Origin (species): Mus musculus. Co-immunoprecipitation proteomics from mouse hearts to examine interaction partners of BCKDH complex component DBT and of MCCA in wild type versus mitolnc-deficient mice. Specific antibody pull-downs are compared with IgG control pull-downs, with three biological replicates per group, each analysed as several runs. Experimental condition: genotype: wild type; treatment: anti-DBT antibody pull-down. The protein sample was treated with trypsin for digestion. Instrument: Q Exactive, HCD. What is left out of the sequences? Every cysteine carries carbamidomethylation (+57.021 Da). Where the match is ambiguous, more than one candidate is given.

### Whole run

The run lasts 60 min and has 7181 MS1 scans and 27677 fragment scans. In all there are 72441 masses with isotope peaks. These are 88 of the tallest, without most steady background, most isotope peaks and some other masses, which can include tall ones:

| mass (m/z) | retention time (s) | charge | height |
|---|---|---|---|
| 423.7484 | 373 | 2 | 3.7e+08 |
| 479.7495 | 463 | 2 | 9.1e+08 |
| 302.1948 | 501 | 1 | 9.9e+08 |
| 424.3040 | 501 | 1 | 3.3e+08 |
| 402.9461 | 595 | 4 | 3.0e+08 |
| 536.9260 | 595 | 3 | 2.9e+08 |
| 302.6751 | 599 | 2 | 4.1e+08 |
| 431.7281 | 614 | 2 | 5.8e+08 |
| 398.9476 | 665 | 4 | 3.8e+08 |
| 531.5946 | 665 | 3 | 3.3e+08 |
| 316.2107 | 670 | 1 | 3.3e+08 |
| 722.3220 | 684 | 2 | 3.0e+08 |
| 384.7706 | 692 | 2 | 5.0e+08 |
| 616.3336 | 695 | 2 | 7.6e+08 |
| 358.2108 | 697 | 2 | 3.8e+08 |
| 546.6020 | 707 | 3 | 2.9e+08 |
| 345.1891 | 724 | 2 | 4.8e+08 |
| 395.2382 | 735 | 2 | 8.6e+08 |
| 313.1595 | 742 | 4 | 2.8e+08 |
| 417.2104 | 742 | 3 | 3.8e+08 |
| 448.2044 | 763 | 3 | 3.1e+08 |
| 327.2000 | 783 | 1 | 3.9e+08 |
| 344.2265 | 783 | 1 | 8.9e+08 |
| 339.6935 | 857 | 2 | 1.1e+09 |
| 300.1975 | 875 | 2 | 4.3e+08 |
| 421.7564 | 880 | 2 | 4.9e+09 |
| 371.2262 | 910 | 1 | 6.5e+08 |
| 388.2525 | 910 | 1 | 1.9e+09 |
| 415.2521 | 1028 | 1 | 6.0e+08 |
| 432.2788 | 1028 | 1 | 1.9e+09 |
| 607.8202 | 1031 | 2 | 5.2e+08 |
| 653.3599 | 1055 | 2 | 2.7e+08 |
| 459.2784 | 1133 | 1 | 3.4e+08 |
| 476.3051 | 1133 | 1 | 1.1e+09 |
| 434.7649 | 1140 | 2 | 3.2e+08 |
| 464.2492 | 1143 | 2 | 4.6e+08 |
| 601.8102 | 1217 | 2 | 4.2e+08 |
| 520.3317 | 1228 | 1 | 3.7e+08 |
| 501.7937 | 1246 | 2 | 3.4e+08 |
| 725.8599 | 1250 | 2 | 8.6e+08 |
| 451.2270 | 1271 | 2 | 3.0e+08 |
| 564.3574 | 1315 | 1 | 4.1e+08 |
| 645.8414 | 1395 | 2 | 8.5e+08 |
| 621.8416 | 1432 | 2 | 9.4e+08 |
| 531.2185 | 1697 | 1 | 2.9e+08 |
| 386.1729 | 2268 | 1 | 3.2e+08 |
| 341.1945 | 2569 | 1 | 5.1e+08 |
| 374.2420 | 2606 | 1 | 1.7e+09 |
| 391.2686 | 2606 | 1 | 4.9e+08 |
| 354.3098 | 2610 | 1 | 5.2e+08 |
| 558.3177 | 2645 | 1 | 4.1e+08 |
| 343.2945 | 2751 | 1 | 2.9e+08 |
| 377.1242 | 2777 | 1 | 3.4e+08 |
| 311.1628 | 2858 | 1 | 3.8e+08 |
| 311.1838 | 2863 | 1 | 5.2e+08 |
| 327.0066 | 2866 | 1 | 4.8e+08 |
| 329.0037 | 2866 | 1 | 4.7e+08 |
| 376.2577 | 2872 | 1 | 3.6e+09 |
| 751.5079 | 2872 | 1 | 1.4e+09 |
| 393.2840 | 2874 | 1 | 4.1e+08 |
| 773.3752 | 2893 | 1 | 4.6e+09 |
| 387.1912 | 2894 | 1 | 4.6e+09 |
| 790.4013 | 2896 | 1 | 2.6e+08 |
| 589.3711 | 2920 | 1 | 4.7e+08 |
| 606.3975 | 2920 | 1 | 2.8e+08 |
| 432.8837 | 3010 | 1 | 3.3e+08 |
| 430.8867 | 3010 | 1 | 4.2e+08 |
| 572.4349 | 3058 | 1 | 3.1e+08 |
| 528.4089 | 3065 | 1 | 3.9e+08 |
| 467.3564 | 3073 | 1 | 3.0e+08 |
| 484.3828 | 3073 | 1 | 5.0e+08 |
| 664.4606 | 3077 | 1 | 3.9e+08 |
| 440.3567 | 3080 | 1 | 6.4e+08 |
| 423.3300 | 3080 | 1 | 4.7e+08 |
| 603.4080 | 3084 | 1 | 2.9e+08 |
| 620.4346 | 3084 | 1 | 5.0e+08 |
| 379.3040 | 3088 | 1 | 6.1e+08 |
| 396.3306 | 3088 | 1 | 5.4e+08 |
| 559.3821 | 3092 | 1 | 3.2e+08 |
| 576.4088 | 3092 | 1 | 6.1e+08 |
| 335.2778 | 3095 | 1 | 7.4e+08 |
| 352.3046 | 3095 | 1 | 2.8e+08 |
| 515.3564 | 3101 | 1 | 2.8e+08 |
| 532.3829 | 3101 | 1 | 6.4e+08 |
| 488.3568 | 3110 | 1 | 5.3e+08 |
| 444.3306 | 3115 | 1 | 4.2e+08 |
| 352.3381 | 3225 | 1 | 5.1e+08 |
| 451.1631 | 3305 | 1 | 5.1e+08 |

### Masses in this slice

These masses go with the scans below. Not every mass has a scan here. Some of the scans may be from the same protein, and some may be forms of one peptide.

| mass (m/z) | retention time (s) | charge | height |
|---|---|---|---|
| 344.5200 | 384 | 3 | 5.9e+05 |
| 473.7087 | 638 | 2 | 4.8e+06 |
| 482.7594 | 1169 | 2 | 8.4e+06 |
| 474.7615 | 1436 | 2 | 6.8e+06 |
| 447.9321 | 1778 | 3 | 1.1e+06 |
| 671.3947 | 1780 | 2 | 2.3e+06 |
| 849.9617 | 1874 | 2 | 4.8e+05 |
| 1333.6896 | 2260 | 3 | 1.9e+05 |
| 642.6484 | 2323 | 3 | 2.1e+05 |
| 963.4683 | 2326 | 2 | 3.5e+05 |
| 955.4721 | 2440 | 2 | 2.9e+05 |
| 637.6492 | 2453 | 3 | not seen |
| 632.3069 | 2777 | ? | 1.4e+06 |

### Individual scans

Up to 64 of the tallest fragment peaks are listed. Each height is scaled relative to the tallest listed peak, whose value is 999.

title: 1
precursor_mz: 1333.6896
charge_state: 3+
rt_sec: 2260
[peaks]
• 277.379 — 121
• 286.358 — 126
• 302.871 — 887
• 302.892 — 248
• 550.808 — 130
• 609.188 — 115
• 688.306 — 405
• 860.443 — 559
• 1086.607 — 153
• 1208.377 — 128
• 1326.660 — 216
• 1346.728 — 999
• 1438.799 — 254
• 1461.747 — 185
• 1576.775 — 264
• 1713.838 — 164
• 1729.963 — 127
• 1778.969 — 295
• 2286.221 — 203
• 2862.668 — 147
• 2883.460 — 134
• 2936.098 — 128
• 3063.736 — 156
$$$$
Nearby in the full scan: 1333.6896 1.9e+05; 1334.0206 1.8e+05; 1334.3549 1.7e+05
Fragment ions:
860.443: y8+
1086.607: y10+
1326.660: b25++
1346.728: y12+
1438.799: b14+
1461.747: y13+
1576.775: y14+
1713.838: y15+
1778.969: b18+
Best hit: VAVLQALASTVNRDPTAAPYVFHDDPYLIPTSALESR selected as M+1
P(correct): 60%
Alternatives: none

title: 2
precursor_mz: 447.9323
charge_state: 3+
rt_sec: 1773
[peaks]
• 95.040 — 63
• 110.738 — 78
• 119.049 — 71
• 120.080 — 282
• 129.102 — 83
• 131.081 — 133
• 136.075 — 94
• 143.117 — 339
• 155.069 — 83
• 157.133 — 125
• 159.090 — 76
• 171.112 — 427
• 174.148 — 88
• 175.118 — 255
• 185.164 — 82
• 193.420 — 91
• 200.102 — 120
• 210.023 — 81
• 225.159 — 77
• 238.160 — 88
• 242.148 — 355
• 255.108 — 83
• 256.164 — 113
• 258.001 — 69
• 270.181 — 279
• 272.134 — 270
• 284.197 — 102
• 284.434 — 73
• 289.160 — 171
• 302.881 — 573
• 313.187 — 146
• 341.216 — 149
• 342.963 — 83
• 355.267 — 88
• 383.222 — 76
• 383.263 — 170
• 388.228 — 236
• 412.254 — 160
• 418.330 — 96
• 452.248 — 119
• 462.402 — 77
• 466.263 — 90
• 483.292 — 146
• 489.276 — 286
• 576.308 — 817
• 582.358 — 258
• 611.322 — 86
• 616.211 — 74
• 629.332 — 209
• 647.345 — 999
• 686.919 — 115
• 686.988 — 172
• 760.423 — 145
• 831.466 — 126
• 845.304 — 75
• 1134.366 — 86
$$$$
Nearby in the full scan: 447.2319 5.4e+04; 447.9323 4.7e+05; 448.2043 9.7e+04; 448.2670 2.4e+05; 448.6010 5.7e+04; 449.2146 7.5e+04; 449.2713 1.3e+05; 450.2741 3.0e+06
Fragment ions:
143.117: a2+
171.112: b2+
175.118: y1+
200.102: internal QA
242.148: internal LQ
256.164: internal ALA
270.181: b3+
272.134: y2-NH3+
284.197: internal AVL
289.160: y2+
313.187: internal LQA
341.216: internal VLQ
355.267: a4+
383.263: b4+
388.228: y3+
412.254: internal AVLQ
489.276: y4+
576.308: y5+
582.358: b6+
629.332: y6-H2O+
647.345: y6+
760.423: y7+
831.466: y8+
Best hit: VAVLQALASTVNR
P(correct): 99%
Alternatives: none

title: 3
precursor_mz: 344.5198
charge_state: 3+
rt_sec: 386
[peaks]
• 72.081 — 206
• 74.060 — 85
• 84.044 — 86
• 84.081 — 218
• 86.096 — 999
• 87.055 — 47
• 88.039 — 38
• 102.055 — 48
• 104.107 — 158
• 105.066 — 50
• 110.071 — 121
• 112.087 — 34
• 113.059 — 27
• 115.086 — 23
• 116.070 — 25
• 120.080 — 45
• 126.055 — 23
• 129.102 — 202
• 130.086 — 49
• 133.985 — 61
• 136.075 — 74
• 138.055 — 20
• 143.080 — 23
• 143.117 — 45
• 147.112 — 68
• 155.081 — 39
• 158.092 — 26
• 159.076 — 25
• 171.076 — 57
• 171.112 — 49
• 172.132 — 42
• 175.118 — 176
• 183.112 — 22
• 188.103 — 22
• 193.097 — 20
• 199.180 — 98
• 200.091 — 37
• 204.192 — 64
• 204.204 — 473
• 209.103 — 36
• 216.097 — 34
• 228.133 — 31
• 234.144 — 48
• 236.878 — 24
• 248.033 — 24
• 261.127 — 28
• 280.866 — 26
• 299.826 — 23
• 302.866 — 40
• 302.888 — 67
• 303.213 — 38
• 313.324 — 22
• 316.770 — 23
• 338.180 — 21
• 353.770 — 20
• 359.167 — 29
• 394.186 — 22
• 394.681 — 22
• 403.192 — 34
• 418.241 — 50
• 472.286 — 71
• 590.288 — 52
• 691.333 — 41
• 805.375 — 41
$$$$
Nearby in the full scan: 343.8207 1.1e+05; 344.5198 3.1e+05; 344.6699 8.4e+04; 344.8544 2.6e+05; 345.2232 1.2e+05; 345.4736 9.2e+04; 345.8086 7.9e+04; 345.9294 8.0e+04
Fragment ions:
74.060: y1++
84.081: imm. K-NH3
86.096: imm. L/I
87.055: imm. N
88.039: imm. D
112.087: imm. R-NH3
129.102: y1-H2O+
130.086: y1-NH3+
147.112: y1+
199.180: a2+
303.213: y2+
394.186: y7-H2O++
394.681: y7-NH3++
403.192: y7++
418.241: y3+
590.288: y5+
691.333: y6+
805.375: y7+
Best hit: LLNTGDN[Deamidated]RK
P(correct): 80%
Alternatives: none

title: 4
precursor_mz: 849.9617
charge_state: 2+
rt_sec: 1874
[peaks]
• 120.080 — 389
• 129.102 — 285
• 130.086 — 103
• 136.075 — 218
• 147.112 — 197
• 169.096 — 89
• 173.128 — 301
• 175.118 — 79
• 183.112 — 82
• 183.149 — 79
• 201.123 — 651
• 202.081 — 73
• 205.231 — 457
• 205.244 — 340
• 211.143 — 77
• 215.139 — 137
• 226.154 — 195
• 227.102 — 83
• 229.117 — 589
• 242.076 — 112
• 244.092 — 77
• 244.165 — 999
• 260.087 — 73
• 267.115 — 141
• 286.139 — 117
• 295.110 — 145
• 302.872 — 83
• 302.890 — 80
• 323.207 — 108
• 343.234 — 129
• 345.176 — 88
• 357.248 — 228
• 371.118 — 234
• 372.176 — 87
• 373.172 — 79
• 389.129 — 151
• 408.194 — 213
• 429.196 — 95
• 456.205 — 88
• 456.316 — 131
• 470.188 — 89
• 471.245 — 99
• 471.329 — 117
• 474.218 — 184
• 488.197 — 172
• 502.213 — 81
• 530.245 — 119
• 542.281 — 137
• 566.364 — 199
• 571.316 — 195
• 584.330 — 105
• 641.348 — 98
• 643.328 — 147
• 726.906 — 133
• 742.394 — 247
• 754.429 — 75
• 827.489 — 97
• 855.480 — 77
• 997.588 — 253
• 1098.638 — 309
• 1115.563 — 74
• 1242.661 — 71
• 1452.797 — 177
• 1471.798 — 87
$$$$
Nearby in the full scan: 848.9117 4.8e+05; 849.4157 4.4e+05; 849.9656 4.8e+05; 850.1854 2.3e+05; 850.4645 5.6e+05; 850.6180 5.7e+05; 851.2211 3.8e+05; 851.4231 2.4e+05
Fragment ions:
129.102: y1-H2O+
130.086: y1-NH3+
147.112: y1+
201.123: a2+
226.154: y2-H2O+
229.117: b2+
242.076: internal GSD-H2O
244.165: y2+
260.087: internal GSD
286.139: b3+
345.176: a4+
357.248: y3+
372.176: internal IEE
373.172: b4+
389.129: internal EGSD
429.196: internal GIEE
456.316: y4+
470.188: b5-H2O+
471.245: internal EEIV
488.197: b5+
827.489: y7+
997.588: y9+
1098.638: y10+
1452.797: y14-H2O+
Best hit: VEGSDITGIEEIVIPK
P(correct): 99%
Alternatives: none

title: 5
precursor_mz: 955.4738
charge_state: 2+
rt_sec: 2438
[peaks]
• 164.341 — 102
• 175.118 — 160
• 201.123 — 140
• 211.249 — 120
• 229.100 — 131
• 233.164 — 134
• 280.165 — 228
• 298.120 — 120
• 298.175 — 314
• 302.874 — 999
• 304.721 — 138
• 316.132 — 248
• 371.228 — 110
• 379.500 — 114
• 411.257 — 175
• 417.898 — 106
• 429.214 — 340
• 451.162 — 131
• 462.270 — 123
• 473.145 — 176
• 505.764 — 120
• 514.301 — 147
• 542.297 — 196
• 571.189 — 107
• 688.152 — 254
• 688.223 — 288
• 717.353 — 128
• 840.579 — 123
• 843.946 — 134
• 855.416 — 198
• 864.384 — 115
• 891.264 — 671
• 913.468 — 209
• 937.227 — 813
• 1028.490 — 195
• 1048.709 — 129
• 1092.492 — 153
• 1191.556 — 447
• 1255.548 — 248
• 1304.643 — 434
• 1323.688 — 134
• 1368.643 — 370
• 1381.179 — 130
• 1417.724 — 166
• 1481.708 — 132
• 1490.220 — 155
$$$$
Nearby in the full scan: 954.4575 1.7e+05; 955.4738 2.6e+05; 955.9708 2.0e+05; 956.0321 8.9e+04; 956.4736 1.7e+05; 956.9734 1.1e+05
Fragment ions:
175.118: y1+
229.100: b2+
280.165: internal PSL-H2O
298.120: b3-H2O+
298.175: internal PSL
316.132: b3+
411.257: internal PSLI
429.214: b4+
514.301: a5+
542.297: b5+
717.353: y6+
864.384: y7+
913.468: y8-CH4SO+
1028.490: y9-CH4SO+
1092.492: y9+
1191.556: y10-CH4SO+
1255.548: y10+
1304.643: y11-CH4SO+
1368.643: y11+
1417.724: y12-CH4SO+
Best hit: MPSLIIYDIM[Oxidation]NELEGR
P(correct): 99%
Alternatives: none

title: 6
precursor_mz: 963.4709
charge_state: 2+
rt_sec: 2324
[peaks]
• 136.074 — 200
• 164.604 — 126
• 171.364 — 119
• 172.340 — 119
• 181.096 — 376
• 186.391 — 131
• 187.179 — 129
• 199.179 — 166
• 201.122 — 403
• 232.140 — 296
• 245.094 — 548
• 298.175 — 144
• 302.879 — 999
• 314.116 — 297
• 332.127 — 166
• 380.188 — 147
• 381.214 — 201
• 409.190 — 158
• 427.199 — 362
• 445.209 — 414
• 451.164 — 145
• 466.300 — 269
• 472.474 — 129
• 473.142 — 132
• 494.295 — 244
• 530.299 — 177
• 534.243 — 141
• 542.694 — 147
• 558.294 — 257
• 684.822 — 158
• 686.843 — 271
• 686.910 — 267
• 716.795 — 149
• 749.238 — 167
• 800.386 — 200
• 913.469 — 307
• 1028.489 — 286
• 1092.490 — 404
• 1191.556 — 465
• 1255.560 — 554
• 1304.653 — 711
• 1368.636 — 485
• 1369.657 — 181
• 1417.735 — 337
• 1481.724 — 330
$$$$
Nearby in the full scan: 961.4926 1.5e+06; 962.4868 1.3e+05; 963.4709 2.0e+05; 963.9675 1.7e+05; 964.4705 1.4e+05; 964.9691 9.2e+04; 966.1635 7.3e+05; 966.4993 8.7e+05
Compared with scan 5, this peptide measures about 15.99 Da heavier. Recurring here: that scan's y9+, y10+ and y11+. Shifted by that mass: scan 5's b2+ to 245.094, b3+ to 332.127, b4+ to 445.209, b5+ to 558.294.
Fragment ions:
136.074: imm. Y
181.096: b2-CH4SO+
232.140: y2+
245.094: b2+
298.175: internal PSL
314.116: b3-H2O+
332.127: b3+
381.214: b4-CH4SO+
427.199: b4-H2O+
445.209: b4+
494.295: b5-CH4SO+
530.299: a5+
558.294: b5+
684.822: y11++
800.386: y7-CH4SO+
913.469: y8-CH4SO+
1028.489: y9-CH4SO+
1092.490: y9+
1191.556: y10-CH4SO+
1255.560: y10+
1368.636: y11+
1417.735: y12-CH4SO+
1481.724: y12+
Best hit: M[Oxidation]PSLIIYDIM[Oxidation]NELEGR
P(correct): 90%
Alternatives: none

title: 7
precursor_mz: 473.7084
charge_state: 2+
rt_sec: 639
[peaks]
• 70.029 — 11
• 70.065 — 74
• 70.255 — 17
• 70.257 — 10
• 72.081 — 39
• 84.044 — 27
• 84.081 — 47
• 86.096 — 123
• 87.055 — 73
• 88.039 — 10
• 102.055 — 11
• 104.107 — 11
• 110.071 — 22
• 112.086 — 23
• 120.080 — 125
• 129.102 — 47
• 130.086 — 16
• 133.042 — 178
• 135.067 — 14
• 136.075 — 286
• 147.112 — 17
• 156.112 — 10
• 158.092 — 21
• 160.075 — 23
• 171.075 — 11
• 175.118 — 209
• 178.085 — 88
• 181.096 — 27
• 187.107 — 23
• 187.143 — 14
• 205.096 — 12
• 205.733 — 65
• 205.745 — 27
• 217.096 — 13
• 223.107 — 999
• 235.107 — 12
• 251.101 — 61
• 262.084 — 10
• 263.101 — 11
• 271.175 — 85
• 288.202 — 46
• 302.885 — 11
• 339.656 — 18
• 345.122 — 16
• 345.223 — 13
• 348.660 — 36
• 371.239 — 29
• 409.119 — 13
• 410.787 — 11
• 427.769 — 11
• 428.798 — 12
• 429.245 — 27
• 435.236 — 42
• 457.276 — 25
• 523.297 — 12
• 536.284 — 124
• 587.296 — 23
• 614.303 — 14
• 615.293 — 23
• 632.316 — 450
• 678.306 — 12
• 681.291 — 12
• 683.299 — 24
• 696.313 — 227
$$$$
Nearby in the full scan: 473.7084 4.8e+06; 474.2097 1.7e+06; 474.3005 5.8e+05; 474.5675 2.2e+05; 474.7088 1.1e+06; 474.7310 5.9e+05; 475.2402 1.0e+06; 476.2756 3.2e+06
Fragment ions:
86.096: imm. L/I
112.086: imm. R-NH3
133.042: imm. C(cam)
136.075: imm. Y
158.092: y1-NH3+
175.118: y1+
223.107: a2+
251.101: b2+
262.084: internal CT
271.175: y2-NH3+
288.202: y2+
339.656: y5-H2O++
348.660: y5++
371.239: y3-CH4SO+
409.119: internal CTM[Oxidation]
435.236: y3+
536.284: y4+
632.316: y5-CH4SO+
678.306: y5-H2O+
696.313: y5+
Best hit: SYCTM[Oxidation]IR
P(correct): 99%
Alternatives: none

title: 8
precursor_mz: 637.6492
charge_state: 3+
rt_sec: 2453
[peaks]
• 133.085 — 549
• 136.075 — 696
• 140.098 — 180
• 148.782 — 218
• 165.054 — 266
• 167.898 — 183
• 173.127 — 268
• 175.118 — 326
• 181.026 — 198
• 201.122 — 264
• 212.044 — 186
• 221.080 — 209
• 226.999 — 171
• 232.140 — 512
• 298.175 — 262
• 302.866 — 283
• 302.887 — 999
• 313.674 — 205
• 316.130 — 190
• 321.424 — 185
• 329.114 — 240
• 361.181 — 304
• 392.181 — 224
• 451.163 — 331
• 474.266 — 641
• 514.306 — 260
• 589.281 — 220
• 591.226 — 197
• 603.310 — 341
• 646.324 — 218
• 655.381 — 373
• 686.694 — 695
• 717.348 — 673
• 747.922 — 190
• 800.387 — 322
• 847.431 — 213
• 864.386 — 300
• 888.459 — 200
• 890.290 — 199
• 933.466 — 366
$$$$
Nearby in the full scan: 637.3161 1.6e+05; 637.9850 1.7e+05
Fragment ions:
136.075: imm. Y
175.118: y1+
232.140: y2+
298.175: internal PSL
316.130: b3+
361.181: y3+
392.181: internal IYD
474.266: y4+
603.310: y5+
655.381: b6+
717.348: y6+
800.387: y7-CH4SO+
864.386: y7+
933.466: b8+
Best hit: MPSLIIYDIM[Oxidation]NELEGR selected as M+1
P(correct): 99%
Alternatives: none

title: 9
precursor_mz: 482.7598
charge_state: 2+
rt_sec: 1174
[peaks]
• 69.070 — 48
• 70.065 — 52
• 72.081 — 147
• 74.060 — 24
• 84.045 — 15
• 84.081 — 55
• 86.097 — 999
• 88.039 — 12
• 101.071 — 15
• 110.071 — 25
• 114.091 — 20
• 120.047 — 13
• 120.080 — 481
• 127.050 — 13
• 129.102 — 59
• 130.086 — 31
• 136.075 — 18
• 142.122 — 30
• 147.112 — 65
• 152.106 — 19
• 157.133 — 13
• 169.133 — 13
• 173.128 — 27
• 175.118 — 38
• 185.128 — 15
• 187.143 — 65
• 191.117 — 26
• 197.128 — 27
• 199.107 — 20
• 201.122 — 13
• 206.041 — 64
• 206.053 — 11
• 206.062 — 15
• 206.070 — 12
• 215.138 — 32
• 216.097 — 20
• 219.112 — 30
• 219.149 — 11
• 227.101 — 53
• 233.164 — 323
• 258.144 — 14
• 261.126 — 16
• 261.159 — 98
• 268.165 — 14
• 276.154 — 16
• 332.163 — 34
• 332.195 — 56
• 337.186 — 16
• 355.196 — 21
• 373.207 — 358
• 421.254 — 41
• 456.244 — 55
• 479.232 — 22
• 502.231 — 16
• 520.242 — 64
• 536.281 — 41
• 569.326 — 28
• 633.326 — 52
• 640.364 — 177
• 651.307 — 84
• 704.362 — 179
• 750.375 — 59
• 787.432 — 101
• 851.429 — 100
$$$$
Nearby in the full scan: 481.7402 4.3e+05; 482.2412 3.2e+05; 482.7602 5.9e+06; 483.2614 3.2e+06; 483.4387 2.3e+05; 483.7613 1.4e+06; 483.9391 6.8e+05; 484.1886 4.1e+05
Fragment ions:
70.065: imm. P
84.045: imm. E-H2O
84.081: imm. K-NH3
86.097: imm. L/I
120.080: imm. F
129.102: y1-H2O+
130.086: y1-NH3+
147.112: y1+
157.133: internal AL-CO
185.128: internal AL
191.117: internal FA-CO
199.107: internal PE-CO
219.112: internal FA
227.101: internal PE
233.164: a2+
258.144: y2-H2O+
261.126: internal LM[Oxidation]
261.159: b2+
276.154: y2+
332.163: internal ALM[Oxidation]
332.195: b3+
355.196: y3-H2O+
373.207: y3+
456.244: y4-CH4SO+
479.232: internal FALM[Oxidation]
502.231: y4-H2O+
520.242: y4+
569.326: y5-CH4SO+
633.326: y5+
640.364: y6-CH4SO+
704.362: y6+
787.432: y7-CH4SO+
851.429: y7+
Best hit: IFALM[Oxidation]PEK
P(correct): 99%
Alternatives: none

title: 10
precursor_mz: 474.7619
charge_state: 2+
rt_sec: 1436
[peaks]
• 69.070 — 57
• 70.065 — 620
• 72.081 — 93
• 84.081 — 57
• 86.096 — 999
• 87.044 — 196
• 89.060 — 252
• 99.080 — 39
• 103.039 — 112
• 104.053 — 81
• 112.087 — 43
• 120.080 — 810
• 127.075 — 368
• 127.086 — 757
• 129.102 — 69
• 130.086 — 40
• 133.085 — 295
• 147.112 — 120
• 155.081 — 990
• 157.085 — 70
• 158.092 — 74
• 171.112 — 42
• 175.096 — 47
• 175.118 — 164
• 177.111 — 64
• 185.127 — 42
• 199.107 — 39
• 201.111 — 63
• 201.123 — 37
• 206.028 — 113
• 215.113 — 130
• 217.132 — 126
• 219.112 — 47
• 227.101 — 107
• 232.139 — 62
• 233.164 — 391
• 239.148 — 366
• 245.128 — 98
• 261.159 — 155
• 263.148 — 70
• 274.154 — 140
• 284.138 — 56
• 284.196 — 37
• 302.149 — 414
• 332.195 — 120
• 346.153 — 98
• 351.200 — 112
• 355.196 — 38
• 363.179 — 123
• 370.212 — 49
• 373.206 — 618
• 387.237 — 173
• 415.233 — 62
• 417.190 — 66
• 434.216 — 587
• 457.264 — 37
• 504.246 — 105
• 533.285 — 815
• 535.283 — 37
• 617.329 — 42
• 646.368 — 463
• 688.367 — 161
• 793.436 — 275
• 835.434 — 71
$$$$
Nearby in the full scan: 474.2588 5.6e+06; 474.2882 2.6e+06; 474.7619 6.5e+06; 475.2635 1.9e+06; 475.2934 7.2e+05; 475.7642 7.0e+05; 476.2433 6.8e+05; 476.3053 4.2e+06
Relative to scan 9, this peptide measures about 16.00 Da lighter. Shared peaks include that scan's b2+, b3+, y1+ and y3+. Moved by the same mass: that scan's y4+ to 504.246, y5+ to 617.329, y6+ to 688.367, y7+ to 835.434.
Fragment ions:
70.065: imm. P
84.081: imm. K-NH3
86.096: imm. L/I
104.053: imm. M
120.080: imm. F
129.102: y1-H2O+
130.086: y1-NH3+
147.112: y1+
233.164: a2+
261.159: b2+
332.195: b3+
355.196: y3-H2O+
373.206: y3+
504.246: y4+
617.329: y5+
688.367: y6+
835.434: y7+
Best hit: IFALMPEK
P(correct): 95%
Alternatives: none
Looks chimeric with: GPFLVAMGR/2 at m/z 474.26, with b2+ 155.081, y1+ 175.118, y2+ 232.139, b3+ 302.149, y3+ 363.179, b4+ 415.233, y4+ 434.216, y5+ 533.285, y6+ 646.368, y7+ 793.436

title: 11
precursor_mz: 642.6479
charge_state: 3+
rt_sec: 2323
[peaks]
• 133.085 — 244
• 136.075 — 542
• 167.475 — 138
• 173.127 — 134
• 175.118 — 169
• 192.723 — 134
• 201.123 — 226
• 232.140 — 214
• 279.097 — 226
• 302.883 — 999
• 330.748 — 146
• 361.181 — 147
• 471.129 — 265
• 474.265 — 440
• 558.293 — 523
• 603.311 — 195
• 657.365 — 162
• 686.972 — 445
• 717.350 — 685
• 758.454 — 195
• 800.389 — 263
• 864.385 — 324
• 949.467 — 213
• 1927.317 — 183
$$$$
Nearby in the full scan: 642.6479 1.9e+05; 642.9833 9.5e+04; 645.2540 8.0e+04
Against scan 5, the neutral mass is about 15.99 Da heavier. Shared peaks include scan 5's y1+, y6+ and y7+. Moved by the same mass: that scan's b5+ to 558.293.
Fragment ions:
136.075: imm. Y
173.127: internal SL-CO
175.118: y1+
201.123: internal SL
232.140: y2+
279.097: internal YD
361.181: y3+
474.265: y4+
558.293: b5+
603.311: y5+
717.350: y6+
800.389: y7-CH4SO+
864.385: y7+
949.467: b8+
Best hit: M[Oxidation]PSLIIYDIM[Oxidation]NELEGR
P(correct): 99%
Alternatives: none

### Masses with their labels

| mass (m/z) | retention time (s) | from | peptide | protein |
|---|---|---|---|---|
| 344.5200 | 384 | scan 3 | LLNTGDN[Deamidated]RK (uncertain) | Ptcd3, if the peptide is right |
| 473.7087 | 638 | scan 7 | SYCTM[Oxidation]IR | Ptcd3 |
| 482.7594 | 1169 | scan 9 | IFALM[Oxidation]PEK | Ptcd3 |
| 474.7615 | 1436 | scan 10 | IFALMPEK | Ptcd3 |
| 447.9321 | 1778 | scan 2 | VAVLQALASTVNR | Ptcd3 |
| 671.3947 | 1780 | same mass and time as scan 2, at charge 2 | VAVLQALASTVNR | Ptcd3 |
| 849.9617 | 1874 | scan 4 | VEGSDITGIEEIVIPK | Ptcd3 |
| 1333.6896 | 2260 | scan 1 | VAVLQALASTVNRDPTAAPYVFHDDPYLIPTSALESR selected as M+1 (uncertain) | Ptcd3, if the peptide is right |
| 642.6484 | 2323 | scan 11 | M[Oxidation]PSLIIYDIM[Oxidation]NELEGR | Ptcd3 |
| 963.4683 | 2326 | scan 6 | M[Oxidation]PSLIIYDIM[Oxidation]NELEGR | Ptcd3 |
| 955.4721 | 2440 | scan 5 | MPSLIIYDIM[Oxidation]NELEGR | Ptcd3 |
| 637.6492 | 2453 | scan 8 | MPSLIIYDIM[Oxidation]NELEGR selected as M+1 | Ptcd3 |
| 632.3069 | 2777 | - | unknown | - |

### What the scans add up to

- Scans 2, 4, 5, 6, 7, 8, 9, 10 and 11: 5 peptides of Small ribosomal subunit protein mS39 (Ptcd3, Q14C51). These scans cover residues 47-62, 69-81, 246-253, 257-263 and 388-403 of its 685 residues. Scans 1 and 3 may belong here too.